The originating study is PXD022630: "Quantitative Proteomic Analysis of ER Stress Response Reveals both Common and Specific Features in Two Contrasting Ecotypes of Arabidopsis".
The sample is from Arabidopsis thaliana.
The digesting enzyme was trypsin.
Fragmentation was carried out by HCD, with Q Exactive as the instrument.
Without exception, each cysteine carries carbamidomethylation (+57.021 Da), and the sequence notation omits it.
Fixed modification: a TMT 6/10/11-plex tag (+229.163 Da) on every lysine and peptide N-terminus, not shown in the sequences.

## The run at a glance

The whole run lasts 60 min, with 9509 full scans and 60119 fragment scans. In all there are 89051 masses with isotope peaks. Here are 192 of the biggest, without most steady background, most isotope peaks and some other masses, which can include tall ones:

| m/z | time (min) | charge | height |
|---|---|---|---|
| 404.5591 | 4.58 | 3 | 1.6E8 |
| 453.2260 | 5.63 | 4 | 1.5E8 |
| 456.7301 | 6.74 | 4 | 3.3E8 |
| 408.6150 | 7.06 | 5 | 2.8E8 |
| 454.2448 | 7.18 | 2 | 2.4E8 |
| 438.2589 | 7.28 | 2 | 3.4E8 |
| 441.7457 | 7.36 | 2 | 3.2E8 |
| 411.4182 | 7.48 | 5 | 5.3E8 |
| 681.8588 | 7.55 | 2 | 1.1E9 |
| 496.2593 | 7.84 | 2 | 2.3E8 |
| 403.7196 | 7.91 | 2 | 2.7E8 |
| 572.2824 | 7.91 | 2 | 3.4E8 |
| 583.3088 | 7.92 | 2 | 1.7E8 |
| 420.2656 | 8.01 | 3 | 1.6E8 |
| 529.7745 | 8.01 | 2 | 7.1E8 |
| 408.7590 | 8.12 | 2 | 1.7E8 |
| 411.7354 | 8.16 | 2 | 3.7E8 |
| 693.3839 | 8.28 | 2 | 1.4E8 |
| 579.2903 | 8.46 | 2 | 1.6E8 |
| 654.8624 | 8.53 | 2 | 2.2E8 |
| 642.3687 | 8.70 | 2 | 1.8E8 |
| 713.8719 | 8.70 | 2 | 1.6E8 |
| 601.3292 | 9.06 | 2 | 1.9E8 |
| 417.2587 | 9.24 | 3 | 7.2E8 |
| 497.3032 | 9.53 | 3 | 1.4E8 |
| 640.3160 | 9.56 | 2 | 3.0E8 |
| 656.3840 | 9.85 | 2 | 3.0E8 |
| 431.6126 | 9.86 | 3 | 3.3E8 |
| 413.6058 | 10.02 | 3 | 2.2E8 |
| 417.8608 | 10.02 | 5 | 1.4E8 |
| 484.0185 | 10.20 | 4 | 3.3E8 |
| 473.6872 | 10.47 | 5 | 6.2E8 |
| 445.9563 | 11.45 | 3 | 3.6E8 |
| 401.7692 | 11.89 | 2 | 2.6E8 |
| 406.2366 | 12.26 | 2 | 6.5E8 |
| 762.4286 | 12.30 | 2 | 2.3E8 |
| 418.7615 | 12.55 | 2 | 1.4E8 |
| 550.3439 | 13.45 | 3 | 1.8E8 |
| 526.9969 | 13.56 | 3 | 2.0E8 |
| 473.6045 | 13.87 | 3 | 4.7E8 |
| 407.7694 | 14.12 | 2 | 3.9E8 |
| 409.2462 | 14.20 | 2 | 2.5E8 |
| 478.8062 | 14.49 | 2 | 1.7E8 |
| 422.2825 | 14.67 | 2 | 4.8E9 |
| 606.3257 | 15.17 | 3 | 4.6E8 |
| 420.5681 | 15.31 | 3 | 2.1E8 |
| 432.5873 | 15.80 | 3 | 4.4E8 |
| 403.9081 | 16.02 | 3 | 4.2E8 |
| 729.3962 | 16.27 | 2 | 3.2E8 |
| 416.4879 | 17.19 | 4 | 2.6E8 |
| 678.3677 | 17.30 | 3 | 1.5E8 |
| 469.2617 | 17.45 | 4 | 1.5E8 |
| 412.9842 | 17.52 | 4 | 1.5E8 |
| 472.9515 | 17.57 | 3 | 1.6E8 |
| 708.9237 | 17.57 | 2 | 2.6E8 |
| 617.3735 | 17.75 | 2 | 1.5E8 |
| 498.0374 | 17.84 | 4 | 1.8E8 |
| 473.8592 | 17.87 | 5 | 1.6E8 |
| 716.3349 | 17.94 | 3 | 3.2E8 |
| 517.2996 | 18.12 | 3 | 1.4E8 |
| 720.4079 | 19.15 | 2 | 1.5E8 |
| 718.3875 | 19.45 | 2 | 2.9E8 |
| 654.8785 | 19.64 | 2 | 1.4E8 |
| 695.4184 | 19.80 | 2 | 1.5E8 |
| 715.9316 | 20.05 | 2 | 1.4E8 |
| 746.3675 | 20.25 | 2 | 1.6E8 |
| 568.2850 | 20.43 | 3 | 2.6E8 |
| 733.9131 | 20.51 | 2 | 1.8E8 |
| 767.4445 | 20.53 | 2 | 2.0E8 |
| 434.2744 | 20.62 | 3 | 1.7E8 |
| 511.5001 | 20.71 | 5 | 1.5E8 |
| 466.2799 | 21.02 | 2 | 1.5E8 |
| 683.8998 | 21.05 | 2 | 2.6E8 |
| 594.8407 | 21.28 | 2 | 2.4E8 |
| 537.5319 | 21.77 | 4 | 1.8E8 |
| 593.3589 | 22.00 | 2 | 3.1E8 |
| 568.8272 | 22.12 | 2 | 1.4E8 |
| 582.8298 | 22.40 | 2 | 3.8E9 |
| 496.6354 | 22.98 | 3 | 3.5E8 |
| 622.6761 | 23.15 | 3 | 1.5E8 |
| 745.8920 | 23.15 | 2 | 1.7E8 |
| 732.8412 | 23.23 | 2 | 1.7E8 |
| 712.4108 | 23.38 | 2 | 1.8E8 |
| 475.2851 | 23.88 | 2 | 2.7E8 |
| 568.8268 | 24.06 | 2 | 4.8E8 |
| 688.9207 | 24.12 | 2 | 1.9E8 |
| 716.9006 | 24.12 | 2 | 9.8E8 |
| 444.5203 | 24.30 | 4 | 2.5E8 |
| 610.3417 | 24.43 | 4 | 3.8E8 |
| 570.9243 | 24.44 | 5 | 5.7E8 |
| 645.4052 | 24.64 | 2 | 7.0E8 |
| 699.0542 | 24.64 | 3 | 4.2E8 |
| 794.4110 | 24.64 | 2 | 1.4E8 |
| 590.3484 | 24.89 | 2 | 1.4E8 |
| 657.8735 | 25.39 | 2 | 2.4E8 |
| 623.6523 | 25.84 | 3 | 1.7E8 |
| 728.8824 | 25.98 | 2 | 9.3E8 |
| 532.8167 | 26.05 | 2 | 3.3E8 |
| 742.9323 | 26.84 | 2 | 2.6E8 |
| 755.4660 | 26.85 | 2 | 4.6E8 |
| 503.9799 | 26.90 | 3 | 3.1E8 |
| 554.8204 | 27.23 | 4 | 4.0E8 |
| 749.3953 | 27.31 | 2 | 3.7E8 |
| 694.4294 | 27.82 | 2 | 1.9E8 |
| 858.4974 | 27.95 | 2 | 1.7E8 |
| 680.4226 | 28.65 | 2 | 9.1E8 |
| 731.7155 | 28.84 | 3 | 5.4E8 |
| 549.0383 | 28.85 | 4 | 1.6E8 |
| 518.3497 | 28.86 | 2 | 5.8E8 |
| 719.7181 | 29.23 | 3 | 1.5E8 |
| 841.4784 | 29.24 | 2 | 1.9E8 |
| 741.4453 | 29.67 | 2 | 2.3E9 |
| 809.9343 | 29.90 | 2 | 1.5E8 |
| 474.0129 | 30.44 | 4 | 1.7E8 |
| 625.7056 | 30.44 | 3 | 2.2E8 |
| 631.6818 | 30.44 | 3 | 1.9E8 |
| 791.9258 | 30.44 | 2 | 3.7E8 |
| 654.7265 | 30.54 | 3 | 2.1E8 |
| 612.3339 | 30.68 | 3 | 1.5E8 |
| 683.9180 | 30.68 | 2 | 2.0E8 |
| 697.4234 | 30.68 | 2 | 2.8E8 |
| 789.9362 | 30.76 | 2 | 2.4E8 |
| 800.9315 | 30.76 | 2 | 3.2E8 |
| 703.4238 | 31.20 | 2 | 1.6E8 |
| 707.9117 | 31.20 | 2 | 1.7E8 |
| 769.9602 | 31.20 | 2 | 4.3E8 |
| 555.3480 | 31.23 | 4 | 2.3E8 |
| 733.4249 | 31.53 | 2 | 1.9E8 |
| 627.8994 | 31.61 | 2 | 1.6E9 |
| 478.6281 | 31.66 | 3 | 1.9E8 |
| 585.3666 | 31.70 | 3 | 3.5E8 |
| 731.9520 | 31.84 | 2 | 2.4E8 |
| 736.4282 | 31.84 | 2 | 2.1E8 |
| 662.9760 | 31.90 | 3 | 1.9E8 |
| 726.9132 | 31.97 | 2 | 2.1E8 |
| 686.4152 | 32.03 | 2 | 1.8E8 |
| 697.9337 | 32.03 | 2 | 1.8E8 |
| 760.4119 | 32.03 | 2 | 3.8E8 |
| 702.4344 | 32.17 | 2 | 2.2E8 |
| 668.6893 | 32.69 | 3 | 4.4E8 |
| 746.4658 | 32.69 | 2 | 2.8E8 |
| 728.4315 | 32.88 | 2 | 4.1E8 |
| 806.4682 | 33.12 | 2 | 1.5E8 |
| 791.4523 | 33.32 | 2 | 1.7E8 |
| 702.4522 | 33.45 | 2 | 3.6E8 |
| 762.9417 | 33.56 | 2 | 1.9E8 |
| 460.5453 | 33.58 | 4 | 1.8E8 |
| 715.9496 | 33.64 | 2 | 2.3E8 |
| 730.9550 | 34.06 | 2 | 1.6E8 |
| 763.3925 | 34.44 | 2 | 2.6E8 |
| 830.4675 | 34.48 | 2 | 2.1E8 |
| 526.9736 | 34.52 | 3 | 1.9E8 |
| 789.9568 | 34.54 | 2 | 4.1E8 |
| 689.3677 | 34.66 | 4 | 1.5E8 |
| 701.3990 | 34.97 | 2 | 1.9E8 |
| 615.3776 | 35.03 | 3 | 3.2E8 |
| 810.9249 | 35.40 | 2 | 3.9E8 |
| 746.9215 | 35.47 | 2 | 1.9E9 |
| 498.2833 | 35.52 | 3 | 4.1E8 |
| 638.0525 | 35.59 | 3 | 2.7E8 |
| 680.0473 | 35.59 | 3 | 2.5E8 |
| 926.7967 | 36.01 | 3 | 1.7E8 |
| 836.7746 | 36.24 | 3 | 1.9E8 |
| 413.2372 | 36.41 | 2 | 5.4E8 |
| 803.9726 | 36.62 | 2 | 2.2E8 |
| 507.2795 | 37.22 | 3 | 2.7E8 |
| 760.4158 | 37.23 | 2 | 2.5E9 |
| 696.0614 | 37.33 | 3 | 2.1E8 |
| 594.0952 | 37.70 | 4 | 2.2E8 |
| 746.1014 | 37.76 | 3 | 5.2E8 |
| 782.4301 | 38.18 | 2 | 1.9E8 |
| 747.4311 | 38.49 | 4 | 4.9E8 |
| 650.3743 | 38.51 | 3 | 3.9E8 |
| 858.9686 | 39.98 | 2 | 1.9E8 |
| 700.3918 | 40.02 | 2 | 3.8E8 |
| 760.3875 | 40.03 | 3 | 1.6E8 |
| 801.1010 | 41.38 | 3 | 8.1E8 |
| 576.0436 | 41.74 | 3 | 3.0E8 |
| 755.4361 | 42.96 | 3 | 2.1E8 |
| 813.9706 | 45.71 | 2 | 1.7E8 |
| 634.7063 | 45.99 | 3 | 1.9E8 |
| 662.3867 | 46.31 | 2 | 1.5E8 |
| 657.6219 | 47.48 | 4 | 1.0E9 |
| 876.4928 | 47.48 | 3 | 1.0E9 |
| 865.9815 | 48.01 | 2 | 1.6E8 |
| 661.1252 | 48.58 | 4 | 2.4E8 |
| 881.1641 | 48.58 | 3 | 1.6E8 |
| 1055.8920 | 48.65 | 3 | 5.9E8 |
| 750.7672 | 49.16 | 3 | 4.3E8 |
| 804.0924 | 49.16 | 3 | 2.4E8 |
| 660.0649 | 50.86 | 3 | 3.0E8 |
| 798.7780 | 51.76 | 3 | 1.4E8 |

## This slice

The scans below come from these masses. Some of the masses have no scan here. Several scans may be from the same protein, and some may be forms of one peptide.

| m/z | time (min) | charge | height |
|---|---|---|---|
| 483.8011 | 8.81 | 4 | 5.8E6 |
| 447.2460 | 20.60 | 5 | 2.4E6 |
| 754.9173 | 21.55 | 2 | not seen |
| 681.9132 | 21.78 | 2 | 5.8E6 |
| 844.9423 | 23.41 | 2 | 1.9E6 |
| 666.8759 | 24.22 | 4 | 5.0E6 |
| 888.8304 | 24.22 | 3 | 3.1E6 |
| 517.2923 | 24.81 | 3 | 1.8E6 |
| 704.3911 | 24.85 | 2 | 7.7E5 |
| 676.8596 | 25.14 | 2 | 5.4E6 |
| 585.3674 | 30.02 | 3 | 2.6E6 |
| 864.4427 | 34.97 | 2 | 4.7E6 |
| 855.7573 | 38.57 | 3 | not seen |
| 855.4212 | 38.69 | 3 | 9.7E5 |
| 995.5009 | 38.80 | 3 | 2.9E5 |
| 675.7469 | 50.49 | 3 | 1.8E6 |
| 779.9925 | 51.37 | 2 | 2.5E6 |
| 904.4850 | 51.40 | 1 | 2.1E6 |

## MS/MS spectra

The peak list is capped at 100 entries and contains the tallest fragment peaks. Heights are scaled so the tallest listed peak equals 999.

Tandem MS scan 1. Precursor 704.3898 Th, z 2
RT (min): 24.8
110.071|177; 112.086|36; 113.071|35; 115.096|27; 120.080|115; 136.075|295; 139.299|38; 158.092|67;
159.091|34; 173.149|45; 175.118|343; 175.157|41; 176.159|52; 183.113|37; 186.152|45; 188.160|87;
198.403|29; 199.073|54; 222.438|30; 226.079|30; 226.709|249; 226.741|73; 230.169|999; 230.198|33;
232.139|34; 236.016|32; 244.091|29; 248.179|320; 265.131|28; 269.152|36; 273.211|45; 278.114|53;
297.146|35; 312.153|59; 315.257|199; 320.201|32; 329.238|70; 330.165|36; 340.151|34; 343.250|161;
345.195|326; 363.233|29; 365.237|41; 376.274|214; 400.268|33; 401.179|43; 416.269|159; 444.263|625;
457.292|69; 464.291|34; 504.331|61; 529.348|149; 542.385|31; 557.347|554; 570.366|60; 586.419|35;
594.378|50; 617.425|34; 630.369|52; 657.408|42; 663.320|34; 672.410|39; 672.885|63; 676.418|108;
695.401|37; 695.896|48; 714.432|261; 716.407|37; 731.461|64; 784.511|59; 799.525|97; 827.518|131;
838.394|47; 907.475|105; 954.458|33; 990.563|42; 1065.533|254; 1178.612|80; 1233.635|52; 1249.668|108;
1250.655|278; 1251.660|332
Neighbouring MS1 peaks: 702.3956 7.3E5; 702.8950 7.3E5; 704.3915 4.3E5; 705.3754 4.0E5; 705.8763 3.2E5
Peak annotations:
mz,ion
175.118,y1
838.394,y7
1065.533,y10
343.250,b1
400.268,b2
457.292,b3
570.366,b4
657.408,b5
714.432,b6
827.518,b7
990.563,b8
1233.635,b10
158.092,y1-NH3
401.179,y3-NH3
315.257,a1
542.385,a4
799.525,a7
695.401,p-H2O 2+
695.896,p-NH3 2+
112.086,immonium R-NH3
136.075,immonium Y
230.169,intact tag
ID: IGGLSGIYNER
How sure: high, 99%
Lower-ranked matches: n/a

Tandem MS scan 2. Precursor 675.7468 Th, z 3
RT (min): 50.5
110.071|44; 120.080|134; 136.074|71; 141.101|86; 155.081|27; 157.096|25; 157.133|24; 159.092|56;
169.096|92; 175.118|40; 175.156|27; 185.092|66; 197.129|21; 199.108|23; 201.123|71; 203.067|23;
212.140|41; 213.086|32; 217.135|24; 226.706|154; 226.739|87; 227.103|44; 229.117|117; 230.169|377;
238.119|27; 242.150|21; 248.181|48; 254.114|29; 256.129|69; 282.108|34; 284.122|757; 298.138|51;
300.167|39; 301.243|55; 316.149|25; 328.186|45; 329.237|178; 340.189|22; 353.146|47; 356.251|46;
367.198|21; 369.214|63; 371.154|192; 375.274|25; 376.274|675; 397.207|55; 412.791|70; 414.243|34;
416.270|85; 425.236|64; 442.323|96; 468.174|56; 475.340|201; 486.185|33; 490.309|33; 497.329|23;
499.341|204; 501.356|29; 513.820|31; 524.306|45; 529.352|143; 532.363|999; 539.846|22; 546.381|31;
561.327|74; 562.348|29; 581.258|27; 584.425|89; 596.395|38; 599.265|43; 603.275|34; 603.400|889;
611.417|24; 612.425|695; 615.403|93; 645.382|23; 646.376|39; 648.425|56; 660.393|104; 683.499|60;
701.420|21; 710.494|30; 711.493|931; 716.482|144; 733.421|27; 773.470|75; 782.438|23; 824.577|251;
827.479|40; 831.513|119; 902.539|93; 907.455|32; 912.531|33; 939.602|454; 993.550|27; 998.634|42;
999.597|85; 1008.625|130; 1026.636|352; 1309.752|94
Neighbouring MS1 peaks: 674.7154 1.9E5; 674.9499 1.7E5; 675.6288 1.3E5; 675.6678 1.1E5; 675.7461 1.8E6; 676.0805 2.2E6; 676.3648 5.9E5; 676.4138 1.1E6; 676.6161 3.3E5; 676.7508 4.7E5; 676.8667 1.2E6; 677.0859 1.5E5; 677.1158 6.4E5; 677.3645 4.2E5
Peak annotations:
mz,ion
376.274,y1
475.340,y2
532.363,y3
603.400,y4
716.482,y5
831.513,y6
902.539,y7
999.597,y8
329.237,b1
442.323,b2
499.341,b3
612.425,b4
711.493,b5
824.577,b6
939.602,b7
1026.636,b8
1309.752,b11
1008.625,b8-H2O
301.243,a1
584.425,a4
683.499,a5
998.634,a8
141.101,internal-PA-CO
157.096,internal-GV
169.096,internal-PA
185.092,internal-SP
201.123,internal-LD-CO
203.067,internal-DS
229.117,internal-LD
238.119,internal-SPA-H2O
242.150,internal-IAG
256.129,internal-SPA
284.122,internal-PAD
298.138,internal-LDS-H2O
316.149,internal-LDS
328.186,internal-VLD
371.154,internal-DSPA
397.207,internal-PADI
230.169,intact tag
ID: VLGLVLDSPADIAGVK
How sure: high, 99%
Lower-ranked matches: n/a

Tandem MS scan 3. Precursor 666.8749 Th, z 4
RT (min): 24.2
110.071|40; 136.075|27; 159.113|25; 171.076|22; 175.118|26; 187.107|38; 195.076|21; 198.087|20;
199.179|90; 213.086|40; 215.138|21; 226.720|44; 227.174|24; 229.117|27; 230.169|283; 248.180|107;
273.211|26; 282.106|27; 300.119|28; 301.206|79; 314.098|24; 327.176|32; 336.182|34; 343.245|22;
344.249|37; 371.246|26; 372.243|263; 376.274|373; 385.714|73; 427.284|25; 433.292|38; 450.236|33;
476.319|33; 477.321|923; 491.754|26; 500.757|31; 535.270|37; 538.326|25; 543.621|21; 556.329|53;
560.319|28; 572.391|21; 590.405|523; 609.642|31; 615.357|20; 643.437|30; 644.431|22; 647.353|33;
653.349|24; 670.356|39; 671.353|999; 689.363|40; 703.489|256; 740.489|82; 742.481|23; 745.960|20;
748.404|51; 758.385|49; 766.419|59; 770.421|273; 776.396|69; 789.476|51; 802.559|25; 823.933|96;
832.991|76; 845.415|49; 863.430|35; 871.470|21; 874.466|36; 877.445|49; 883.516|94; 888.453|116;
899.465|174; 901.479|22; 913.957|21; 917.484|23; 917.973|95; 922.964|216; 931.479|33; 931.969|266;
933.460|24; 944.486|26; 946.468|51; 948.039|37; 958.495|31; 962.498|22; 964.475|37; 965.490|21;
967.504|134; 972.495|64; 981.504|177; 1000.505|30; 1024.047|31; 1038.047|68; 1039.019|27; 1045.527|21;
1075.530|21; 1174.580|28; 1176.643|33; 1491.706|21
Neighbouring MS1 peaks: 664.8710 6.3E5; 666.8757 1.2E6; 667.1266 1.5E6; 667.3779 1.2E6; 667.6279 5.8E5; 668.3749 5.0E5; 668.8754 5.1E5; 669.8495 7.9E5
Peak annotations:
mz,ion
376.274,y1
477.321,y2
590.405,y3
703.489,y4
802.559,y5
745.960,y9 2+
789.476,y10 2+
832.991,y11 2+
883.516,y12 2+
948.039,y13 2+
301.206,b1
372.243,b2
556.329,b4
671.353,b5
770.421,b6
899.465,b7
1000.505,b8
1174.580,b10
766.419,b11 2+
823.933,b12 2+
888.453,b13 2+
931.969,b14 2+
981.504,b15 2+
1038.047,b16 2+
572.391,y3-H2O
343.245,y4-H2O 2+
653.349,b5-H2O
922.964,b14-H2O 2+
972.495,b15-H2O 2+
273.211,a1
344.249,a2
871.470,a7
159.113,internal-SV-CO
187.107,internal-SV
199.179,internal-LI-CO
215.138,internal-IT
227.174,internal-LI
229.117,internal-VE
282.106,internal-PSD-H2O
300.119,internal-PSD
427.284,internal-VLIT
560.319,internal-SKD
647.353,internal-SSKD
689.363,internal-SKDE
230.169,intact tag
ID: AAPSDVETSSKDESVLITK
How sure: high, 99%
Lower-ranked matches: n/a

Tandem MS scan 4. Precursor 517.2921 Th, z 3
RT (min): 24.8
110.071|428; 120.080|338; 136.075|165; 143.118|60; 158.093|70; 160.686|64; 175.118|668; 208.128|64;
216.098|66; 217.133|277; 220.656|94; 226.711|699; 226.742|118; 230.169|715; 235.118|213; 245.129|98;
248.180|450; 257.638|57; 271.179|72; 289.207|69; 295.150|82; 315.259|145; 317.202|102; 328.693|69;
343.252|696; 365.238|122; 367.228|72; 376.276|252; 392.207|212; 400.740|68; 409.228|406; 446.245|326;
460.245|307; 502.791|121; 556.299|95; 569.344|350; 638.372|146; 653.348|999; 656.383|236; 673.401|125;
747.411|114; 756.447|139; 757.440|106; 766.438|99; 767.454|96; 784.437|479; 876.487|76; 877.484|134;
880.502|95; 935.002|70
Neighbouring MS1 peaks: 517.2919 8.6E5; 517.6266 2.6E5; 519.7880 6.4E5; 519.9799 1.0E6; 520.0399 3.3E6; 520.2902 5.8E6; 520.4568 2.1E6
Peak annotations:
mz,ion
175.118,y1
409.228,y3
556.299,y4
653.348,y5
766.438,y6
343.252,b1
569.344,b3
656.383,b4
784.437,b5
158.093,y1-NH3
295.150,y2-NH3
392.207,y3-NH3
638.372,b4-H2O
880.502,b6-NH3
315.259,a1
756.447,a5
216.098,internal-SQ
217.133,internal-PF-CO
235.118,internal-PH
245.129,internal-PF
110.071,immonium H
120.080,immonium F
230.169,intact tag
757.440,a5 isotope
ID: IPESQIPFPHR
How sure: high, 99%
Lower-ranked matches: n/a

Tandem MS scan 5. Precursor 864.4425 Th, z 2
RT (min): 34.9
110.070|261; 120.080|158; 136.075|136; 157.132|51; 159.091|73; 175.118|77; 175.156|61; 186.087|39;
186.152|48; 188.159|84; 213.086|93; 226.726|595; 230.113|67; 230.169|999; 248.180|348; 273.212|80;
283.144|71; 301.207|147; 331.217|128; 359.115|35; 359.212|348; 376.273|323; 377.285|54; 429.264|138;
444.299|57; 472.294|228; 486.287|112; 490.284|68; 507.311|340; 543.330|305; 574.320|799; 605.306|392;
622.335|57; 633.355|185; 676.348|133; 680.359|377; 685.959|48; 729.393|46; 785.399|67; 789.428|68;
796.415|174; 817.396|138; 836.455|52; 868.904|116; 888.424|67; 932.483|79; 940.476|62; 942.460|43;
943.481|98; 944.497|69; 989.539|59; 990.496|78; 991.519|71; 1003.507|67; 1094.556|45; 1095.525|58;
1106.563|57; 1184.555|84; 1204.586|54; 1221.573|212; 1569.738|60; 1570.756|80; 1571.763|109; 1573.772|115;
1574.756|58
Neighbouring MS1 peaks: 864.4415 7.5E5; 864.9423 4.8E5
Peak annotations:
mz,ion
376.273,y1
507.311,y2
622.335,y3
785.399,y4
932.483,y5
1095.525,y6
301.207,b1
429.264,b2
486.287,b3
633.355,b4
796.415,b5
943.481,b6
1106.563,b7
1221.573,b8
490.284,y2-NH3
605.306,y3-NH3
273.212,a1
120.080,immonium F
136.075,immonium Y
230.169,intact tag
944.497,b6 isotope
ID: AQGFYFYDMK
How sure: high, 99%
Lower-ranked matches: n/a

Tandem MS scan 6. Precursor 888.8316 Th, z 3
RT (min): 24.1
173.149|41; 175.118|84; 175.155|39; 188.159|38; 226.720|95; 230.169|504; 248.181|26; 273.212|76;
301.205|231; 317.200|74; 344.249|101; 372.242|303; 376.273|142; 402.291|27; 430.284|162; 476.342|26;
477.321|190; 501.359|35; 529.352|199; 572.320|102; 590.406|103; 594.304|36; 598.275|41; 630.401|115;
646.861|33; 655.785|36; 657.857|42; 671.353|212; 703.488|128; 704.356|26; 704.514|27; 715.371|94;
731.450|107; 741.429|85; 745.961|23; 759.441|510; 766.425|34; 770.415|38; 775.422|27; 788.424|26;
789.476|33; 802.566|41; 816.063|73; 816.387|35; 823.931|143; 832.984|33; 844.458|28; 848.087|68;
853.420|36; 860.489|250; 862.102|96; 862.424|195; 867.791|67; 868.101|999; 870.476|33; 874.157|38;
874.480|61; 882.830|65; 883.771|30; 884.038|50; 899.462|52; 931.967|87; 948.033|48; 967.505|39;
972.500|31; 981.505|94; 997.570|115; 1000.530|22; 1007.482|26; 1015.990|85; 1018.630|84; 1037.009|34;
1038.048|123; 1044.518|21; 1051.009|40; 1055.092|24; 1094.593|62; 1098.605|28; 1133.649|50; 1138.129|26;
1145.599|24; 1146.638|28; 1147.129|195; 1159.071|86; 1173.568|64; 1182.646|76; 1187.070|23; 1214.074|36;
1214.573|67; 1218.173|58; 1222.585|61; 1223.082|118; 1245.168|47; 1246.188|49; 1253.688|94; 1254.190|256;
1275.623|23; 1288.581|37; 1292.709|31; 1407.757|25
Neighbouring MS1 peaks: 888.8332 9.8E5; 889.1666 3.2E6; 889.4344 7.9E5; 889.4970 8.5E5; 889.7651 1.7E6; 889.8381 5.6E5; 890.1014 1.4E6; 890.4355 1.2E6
The same neutral mass as scan 3, in a different charge state and at about the same time. The peaks in common include scan 3's y2, y3, y4, y5, y9 2+, y10 2+, y11 2+ and y13 2+.
Peak annotations:
mz,ion
376.273,y1
477.321,y2
590.406,y3
703.488,y4
802.566,y5
1018.630,y7
1133.649,y8
745.961,y9 2+
789.476,y10 2+
832.984,y11 2+
948.033,y13 2+
997.570,y14 2+
1055.092,y15 2+
1098.605,y16 2+
1147.129,y17 2+
1182.646,y18 2+
301.205,b1
372.242,b2
671.353,b5
770.415,b6
899.462,b7
766.425,b11 2+
823.931,b12 2+
931.967,b14 2+
981.505,b15 2+
1038.048,b16 2+
1094.593,b17 2+
1138.129,y17-H2O 2+
972.500,b15-H2O 2+
273.212,a1
344.249,a2
882.830,p-H2O 3+
230.169,intact tag
ID: AAPSDVETSSKDESVLITK
How sure: high, 99%
Lower-ranked matches: n/a

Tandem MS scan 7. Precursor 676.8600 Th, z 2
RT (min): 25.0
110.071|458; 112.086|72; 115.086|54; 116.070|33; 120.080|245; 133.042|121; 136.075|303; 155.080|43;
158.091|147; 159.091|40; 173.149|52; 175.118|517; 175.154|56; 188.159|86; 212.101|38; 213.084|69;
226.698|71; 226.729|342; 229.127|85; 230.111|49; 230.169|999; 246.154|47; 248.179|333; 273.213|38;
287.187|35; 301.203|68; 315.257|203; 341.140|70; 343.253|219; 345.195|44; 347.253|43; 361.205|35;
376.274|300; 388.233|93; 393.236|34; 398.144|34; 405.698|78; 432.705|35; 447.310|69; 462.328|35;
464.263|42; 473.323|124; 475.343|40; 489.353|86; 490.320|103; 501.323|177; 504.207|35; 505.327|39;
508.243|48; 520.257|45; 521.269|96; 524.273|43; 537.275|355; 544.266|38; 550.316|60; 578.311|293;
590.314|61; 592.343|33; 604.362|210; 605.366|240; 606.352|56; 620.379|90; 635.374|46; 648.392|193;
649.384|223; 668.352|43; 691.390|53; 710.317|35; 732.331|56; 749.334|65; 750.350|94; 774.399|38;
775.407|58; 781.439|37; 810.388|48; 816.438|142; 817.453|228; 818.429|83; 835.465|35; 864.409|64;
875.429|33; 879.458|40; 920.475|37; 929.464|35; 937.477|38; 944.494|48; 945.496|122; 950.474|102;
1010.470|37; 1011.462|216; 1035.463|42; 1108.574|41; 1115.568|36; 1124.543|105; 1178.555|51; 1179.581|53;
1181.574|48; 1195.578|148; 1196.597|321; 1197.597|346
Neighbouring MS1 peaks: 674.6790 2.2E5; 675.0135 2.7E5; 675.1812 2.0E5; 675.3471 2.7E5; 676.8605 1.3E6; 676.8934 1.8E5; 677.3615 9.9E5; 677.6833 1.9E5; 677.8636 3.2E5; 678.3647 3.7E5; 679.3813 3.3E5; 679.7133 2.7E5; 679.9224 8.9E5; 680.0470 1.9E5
Peak annotations:
mz,ion
175.118,y1
246.154,y2
537.275,y4
1010.470,y8
343.253,b1
490.320,b2
604.362,b3
816.438,b5
944.494,b6
158.091,y1-NH3
229.127,y2-NH3
520.257,y4-NH3
732.331,y6-NH3
315.257,a1
462.328,a2
668.352,p-NH3 2+
341.140,internal-PDQ
504.207,internal-PDQY
112.086,immonium R-NH3
120.080,immonium F
136.075,immonium Y
230.169,intact tag
159.091,y1-NH3 isotope
ID: LFNPDQYAR
How sure: high, 99%
Lower-ranked matches: n/a

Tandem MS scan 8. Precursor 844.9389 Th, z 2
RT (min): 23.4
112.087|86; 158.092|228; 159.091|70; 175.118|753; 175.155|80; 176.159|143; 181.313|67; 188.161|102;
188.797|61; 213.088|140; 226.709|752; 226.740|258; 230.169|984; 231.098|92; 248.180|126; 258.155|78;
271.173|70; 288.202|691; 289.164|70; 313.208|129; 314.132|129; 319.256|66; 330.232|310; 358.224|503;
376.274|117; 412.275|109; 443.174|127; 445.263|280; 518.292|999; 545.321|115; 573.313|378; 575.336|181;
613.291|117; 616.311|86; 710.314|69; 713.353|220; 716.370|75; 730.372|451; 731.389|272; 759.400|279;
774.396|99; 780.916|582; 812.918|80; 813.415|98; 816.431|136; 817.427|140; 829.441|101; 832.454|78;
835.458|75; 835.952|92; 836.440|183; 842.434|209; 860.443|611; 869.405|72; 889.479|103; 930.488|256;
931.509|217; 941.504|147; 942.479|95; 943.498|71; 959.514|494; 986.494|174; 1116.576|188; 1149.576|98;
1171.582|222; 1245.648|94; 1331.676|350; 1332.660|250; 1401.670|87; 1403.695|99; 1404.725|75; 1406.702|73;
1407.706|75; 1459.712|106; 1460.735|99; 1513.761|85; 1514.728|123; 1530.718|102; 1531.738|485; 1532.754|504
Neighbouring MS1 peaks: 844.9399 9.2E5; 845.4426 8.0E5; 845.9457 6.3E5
Peak annotations:
mz,ion
175.118,y1
288.202,y2
518.292,y4
730.372,y6
829.441,y7
930.488,y8
1116.576,y9
1331.676,y11
358.224,b1
445.263,b2
573.313,b3
759.400,b4
860.443,b5
959.514,b6
1171.582,b8
1401.670,b10
158.092,y1-NH3
271.173,y2-NH3
713.353,y6-NH3
842.434,b5-H2O
941.504,b6-H2O
942.479,b6-NH3
330.232,a1
545.321,a3
832.454,a5
931.509,a6
835.952,p-H2O 2+
836.440,p-NH3 2+
213.088,internal-PD
231.098,internal-TE
314.132,internal-PDT
443.174,internal-PDTE
112.087,immonium R-NH3
159.091,immonium W
230.169,intact tag
943.498,b6-NH3 isotope
1332.660,y11 isotope
ID: QSQWTVPDTELR
How sure: high, 99%
Lower-ranked matches: n/a

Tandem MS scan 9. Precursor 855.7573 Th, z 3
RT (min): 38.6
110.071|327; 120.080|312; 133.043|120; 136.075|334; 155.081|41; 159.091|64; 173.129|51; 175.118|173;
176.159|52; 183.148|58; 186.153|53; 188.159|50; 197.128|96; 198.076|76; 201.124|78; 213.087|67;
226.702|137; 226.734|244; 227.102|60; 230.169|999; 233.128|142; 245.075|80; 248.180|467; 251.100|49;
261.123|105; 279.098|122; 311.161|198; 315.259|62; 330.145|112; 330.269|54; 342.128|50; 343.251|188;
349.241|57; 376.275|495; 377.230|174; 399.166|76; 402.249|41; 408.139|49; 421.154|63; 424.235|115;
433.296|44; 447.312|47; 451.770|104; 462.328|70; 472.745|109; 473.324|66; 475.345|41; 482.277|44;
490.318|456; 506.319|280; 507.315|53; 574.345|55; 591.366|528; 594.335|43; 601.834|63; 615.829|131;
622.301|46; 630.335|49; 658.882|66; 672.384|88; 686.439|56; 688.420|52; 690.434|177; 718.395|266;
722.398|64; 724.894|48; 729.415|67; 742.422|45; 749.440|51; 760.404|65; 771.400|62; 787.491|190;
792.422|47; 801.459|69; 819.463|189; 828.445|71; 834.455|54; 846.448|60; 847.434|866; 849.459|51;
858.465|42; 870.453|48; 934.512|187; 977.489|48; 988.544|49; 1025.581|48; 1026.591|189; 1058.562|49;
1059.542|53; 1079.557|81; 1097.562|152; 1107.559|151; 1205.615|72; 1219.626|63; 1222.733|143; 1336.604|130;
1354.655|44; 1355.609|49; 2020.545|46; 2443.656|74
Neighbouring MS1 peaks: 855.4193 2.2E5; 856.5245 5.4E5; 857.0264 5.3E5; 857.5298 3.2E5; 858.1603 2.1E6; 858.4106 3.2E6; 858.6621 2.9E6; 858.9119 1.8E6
Peak annotations:
mz,ion
376.275,y1
490.318,y2
591.366,y3
690.434,y4
819.463,y5
934.512,y6
1097.562,y7
343.251,b1
506.319,b2
718.395,b4
847.434,b5
1107.559,b7
574.345,y3-NH3
801.459,y5-H2O
1079.557,y7-H2O
1336.604,b9-H2O
315.259,a1
342.128,internal-PDE
408.139,internal-YDE
421.154,internal-PYC
133.043,immonium C(cam)
136.075,immonium Y
230.169,intact tag
507.315,b2 isotope
ID: LYPDEPYCSIYDEVTNK picked at isotope +1
How sure: high, 99%
Lower-ranked matches: n/a

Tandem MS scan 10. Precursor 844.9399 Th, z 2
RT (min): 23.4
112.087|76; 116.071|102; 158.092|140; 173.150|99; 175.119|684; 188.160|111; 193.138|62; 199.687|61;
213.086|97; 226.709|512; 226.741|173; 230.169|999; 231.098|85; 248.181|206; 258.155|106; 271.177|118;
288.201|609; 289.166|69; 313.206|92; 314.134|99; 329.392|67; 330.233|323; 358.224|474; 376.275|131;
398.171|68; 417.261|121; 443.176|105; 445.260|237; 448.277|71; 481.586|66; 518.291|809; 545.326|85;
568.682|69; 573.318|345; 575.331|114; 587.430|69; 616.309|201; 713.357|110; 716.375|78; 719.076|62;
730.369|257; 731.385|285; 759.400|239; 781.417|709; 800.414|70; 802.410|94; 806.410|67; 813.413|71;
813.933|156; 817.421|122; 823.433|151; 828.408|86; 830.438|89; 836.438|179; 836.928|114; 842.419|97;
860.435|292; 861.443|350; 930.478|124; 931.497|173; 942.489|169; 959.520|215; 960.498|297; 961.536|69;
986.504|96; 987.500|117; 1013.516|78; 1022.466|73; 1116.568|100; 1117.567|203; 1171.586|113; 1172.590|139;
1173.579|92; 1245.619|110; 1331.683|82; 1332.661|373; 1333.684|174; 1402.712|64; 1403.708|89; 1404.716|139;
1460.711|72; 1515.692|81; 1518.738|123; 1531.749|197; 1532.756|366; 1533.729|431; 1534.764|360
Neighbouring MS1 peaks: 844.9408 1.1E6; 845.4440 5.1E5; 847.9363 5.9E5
Same precursor as scan 8 and at about the same time. Recurring here: that scan's b8, y1, y2, y4, y6, y8, y9 and y11.
Peak annotations:
mz,ion
175.119,y1
288.201,y2
518.291,y4
730.369,y6
930.478,y8
1116.568,y9
1331.683,y11
358.224,b1
445.260,b2
573.318,b3
759.400,b4
860.435,b5
959.520,b6
1171.586,b8
158.092,y1-NH3
271.177,y2-NH3
616.309,y5-NH3
713.357,y6-NH3
842.419,b5-H2O
942.489,b6-NH3
330.233,a1
545.326,a3
836.438,p-NH3 2+
314.134,internal-PDT
443.176,internal-PDTE
112.087,immonium R-NH3
230.169,intact tag
836.928,p-NH3 2+ isotope
1172.590,b8 isotope
1173.579,b8 2nd isotope
ID: QSQWTVPDTELR
How sure: high, 99%
Lower-ranked matches: n/a

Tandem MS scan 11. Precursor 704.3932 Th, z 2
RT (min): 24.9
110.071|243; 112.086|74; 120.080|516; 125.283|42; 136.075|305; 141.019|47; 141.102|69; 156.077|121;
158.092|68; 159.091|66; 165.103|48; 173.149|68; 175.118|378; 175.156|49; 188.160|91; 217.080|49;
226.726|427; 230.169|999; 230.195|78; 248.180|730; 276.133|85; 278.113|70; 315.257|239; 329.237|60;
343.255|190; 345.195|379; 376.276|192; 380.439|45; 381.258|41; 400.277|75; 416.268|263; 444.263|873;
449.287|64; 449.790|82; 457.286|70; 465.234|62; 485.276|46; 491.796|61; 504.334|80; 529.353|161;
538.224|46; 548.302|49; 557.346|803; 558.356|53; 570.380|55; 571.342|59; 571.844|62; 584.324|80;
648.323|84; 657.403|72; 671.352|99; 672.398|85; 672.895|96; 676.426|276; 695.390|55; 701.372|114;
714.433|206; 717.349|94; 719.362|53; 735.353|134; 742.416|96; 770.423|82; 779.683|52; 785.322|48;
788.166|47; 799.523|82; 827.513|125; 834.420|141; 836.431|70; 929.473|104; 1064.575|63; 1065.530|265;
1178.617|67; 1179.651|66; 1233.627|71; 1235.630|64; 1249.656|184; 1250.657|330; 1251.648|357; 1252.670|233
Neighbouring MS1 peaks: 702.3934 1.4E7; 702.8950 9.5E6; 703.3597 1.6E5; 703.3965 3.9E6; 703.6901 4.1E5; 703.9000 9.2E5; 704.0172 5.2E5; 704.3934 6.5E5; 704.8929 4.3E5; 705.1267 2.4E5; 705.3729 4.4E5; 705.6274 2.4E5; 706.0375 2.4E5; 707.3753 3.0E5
The same precursor as scan 1 and at about the same time. Shared peaks include scan 1's b2, b3, b4, b5, b6, b7, y1 and y10.
Peak annotations:
mz,ion
175.118,y1
1065.530,y10
343.255,b1
400.277,b2
457.286,b3
570.380,b4
657.403,b5
714.433,b6
827.513,b7
158.092,y1-NH3
315.257,a1
799.523,a7
695.390,p-H2O 2+
112.086,immonium R-NH3
136.075,immonium Y
230.169,intact tag
ID: IGGLSGIYNER
How sure: high, 99%
Lower-ranked matches: n/a

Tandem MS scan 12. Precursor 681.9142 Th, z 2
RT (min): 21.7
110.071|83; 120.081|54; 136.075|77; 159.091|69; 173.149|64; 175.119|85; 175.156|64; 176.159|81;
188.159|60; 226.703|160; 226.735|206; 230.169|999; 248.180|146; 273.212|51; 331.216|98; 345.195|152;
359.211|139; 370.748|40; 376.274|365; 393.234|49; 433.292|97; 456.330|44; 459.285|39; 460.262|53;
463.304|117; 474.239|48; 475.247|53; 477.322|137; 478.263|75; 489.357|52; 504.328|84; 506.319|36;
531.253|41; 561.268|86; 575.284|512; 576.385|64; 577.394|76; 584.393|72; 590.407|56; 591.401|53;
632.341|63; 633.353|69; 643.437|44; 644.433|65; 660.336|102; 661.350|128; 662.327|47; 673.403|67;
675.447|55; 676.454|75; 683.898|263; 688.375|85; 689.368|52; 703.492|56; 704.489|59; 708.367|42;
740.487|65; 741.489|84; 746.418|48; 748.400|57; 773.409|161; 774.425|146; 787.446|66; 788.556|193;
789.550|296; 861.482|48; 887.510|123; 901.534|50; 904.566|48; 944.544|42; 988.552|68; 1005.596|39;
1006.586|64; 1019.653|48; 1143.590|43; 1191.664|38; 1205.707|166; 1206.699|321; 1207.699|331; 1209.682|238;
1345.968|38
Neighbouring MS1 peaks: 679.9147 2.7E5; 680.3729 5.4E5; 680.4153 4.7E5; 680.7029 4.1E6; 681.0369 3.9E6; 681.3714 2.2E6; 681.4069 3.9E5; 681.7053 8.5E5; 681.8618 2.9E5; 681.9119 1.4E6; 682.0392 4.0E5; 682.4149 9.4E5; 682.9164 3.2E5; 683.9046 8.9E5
Relative to scan 3, the neutral mass is about 1301.66 Da lighter. The peaks in common include that scan's y1, y2, y3 and y4.
Peak annotations:
mz,ion
376.274,y1
477.322,y2
590.407,y3
703.492,y4
345.195,b1
474.239,b2
561.268,b3
660.336,b4
773.409,b5
632.341,a4
673.403,p-NH3 2+
230.169,intact tag
774.425,b5 isotope
ID: DESVLITK
How sure: fairly high, 90%
Lower-ranked matches: n/a

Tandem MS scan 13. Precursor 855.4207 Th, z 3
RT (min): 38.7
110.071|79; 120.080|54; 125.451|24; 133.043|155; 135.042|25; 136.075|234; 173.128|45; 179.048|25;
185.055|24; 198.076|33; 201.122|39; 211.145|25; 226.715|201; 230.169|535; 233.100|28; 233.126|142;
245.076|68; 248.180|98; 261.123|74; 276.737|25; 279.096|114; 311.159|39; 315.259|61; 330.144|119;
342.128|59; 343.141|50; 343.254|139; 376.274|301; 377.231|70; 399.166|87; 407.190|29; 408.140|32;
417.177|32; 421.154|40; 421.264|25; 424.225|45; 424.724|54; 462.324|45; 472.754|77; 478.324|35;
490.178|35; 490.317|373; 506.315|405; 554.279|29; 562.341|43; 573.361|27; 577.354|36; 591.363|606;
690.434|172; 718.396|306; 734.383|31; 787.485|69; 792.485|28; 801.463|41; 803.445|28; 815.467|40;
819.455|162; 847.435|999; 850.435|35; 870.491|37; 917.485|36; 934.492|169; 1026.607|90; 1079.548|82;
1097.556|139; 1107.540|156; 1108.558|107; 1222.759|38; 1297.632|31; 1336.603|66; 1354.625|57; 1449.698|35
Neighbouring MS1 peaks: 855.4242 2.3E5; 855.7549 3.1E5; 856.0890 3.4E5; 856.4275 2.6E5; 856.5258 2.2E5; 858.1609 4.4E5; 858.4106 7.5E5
Peak annotations:
mz,ion
376.274,y1
490.317,y2
591.363,y3
690.434,y4
819.455,y5
934.492,y6
1097.556,y7
343.254,b1
506.315,b2
718.396,b4
847.435,b5
1107.540,b7
1354.625,b9
573.361,y3-H2O
801.463,y5-H2O
917.485,y6-NH3
1079.548,y7-H2O
850.435,y12-H2O 2+
1336.603,b9-H2O
1449.698,b10-H2O
315.259,a1
478.324,a2
173.128,internal-SI-CO
201.122,internal-SI
233.126,internal-YP-CO
245.076,internal-DE
261.123,internal-YP
279.096,internal-YD
342.128,internal-PDE
408.140,internal-YDE
421.154,internal-PYC
133.043,immonium C(cam)
136.075,immonium Y
230.169,intact tag
1108.558,b7 isotope
ID: LYPDEPYCSIYDEVTNK
How sure: high, 99%
Lower-ranked matches: n/a

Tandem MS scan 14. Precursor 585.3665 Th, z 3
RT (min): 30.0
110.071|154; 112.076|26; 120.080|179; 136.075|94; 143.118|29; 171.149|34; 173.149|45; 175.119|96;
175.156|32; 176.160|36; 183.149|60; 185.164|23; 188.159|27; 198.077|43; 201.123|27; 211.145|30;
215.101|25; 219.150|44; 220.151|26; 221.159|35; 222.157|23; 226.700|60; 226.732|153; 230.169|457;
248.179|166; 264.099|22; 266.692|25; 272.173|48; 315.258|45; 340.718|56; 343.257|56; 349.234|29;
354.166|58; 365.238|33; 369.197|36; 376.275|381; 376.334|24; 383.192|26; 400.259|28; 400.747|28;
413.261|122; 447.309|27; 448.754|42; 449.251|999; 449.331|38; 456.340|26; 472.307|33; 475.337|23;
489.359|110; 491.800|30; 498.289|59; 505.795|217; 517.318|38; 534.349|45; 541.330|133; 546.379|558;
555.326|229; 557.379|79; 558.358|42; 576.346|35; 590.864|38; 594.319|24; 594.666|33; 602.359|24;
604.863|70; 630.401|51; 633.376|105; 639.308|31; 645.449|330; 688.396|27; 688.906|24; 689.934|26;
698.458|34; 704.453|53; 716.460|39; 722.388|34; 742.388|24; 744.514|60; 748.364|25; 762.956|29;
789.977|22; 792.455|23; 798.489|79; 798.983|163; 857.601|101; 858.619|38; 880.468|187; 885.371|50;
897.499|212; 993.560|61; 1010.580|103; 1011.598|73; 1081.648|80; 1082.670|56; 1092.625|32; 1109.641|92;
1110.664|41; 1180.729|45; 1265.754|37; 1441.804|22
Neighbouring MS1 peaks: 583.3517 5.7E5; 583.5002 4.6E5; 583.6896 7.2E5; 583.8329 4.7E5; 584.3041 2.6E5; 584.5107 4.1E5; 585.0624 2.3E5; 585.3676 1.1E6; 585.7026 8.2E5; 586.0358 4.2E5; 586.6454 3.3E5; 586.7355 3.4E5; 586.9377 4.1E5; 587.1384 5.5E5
Peak annotations:
mz,ion
376.275,y1
489.359,y2
546.379,y3
645.449,y4
744.514,y5
857.601,y6
698.458,y11 2+
897.499,b6
449.251,b6 2+
1010.580,b7
505.795,b7 2+
1109.641,b8
555.326,b8 2+
604.863,b9 2+
1265.754,b10
633.376,b10 2+
498.289,b2-NH3
880.468,b6-NH3
993.560,b7-NH3
1092.625,b8-NH3
1081.648,a8
183.149,internal-PI-CO
211.145,internal-PI
383.192,internal-PIGD
230.169,intact tag
1011.598,b7 isotope
ID: ERPIGDLVVGLK
How sure: high, 99%
Lower-ranked matches: n/a

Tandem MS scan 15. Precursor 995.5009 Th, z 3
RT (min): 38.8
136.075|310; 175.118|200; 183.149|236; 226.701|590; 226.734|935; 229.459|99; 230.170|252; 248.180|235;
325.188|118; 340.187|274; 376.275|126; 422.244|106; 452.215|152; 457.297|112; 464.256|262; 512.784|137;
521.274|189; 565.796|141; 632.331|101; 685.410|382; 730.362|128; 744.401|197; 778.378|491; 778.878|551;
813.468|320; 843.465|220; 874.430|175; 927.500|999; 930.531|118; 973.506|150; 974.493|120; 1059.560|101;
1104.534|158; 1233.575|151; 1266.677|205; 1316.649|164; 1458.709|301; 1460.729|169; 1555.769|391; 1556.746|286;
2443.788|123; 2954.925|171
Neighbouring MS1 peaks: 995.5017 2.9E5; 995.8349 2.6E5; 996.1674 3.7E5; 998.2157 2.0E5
Peak annotations:
mz,ion
175.118,y1
632.331,y6
874.430,y8
973.506,y9
1104.534,y10
1233.575,y11
1458.709,y13
1555.769,y14
778.378,y14 2+
457.297,b2
685.410,b4
813.468,b5
927.500,b6
1266.677,b9
325.188,internal-NPL
340.187,internal-PLE
452.215,internal-PPQE
136.075,immonium Y
230.170,intact tag
778.878,y14 2+ isotope
ID: LNLDQNPLEYPPQEMVNQSAEAVR
How sure: high, 99%
Lower-ranked matches: n/a

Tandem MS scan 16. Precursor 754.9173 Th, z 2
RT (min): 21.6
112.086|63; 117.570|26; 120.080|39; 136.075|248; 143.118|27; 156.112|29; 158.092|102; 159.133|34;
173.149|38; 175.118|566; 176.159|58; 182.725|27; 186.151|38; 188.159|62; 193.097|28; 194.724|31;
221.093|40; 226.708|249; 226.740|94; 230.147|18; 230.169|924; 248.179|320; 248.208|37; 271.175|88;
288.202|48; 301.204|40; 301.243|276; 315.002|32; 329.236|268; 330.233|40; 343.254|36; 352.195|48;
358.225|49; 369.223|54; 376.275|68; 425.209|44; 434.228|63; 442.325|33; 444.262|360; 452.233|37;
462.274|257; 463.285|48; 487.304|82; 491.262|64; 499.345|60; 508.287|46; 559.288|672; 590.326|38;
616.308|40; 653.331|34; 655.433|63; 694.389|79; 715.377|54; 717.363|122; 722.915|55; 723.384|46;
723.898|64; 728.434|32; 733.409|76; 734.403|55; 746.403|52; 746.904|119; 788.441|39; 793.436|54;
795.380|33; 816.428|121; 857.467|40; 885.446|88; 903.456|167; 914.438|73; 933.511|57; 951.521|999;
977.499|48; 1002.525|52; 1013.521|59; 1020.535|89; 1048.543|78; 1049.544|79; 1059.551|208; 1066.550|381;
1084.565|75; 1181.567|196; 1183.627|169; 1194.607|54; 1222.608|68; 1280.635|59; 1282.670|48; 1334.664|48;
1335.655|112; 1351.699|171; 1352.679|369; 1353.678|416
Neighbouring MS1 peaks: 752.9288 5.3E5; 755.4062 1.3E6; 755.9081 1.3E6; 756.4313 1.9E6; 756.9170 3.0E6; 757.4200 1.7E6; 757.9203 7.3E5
Peak annotations:
mz,ion
175.118,y1
288.202,y2
508.287,y4
694.389,y6
951.521,y9
329.236,b1
444.262,b2
158.092,y1-NH3
271.175,y2-NH3
491.262,y4-NH3
590.326,y5-NH3
933.511,y9-H2O
1048.543,y10-NH3
885.446,b7-NH3
301.243,a1
746.403,p-NH3 2+
112.086,immonium R-NH3
136.075,immonium Y
230.169,intact tag
330.233,b1 isotope
1049.544,y10-NH3 isotope
ID: VDNGTVSVGYIR
How sure: high, 99%
Lower-ranked matches: n/a

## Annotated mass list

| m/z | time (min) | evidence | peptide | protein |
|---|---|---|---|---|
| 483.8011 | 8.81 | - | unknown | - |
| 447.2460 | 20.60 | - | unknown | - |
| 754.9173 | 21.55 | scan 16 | VDNGTVSVGYIR | C-terminal processing peptidase (A0A7G2FE25) |
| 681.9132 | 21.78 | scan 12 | DESVLITK | peptidylprolyl isomerase (A0A654EXL8) |
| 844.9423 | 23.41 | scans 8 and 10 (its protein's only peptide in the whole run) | QSQWTVPDTELR | EXO70A1 (rests on one peptide) |
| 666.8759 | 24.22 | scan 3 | AAPSDVETSSKDESVLITK | peptidylprolyl isomerase (A0A654EXL8) |
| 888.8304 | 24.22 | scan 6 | AAPSDVETSSKDESVLITK | peptidylprolyl isomerase (A0A654EXL8) |
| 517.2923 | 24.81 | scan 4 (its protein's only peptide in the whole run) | IPESQIPFPHR | At5g44400 (rests on one peptide) |
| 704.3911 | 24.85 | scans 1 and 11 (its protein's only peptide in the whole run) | IGGLSGIYNER | DBR1 (rests on one peptide) |
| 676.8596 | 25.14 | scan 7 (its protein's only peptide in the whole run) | LFNPDQYAR | At4g30140 (rests on one peptide) |
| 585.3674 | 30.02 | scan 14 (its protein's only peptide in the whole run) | ERPIGDLVVGLK | At2g45300 (rests on one peptide) |
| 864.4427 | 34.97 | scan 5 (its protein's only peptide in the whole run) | AQGFYFYDMK | DIR5 (or a close relative) (rests on one peptide) |
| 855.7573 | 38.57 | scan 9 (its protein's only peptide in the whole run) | LYPDEPYCSIYDEVTNK picked at isotope +1 | NRPA2 (rests on one peptide) |
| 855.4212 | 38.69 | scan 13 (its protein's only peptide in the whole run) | LYPDEPYCSIYDEVTNK | NRPA2 (rests on one peptide) |
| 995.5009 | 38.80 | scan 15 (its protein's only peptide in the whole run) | LNLDQNPLEYPPQEMVNQSAEAVR | PIRL3 (rests on one peptide) |
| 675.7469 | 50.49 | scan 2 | VLGLVLDSPADIAGVK | C-terminal processing peptidase (A0A7G2FE25) |
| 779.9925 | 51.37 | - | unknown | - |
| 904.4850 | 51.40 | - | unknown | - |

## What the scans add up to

- Scans 2 and 16: 2 peptides of C-terminal processing peptidase (AT9943_LOCUS21450, A0A7G2FE25). These scans cover residues 218-233 and 284-295 of its 1969 residues.
- Scans 3, 6 and 12: 2 peptides of peptidylprolyl isomerase (AN1_LOCUS9475, A0A654EXL8). These scans cover residues 64-82 of its 207 residues.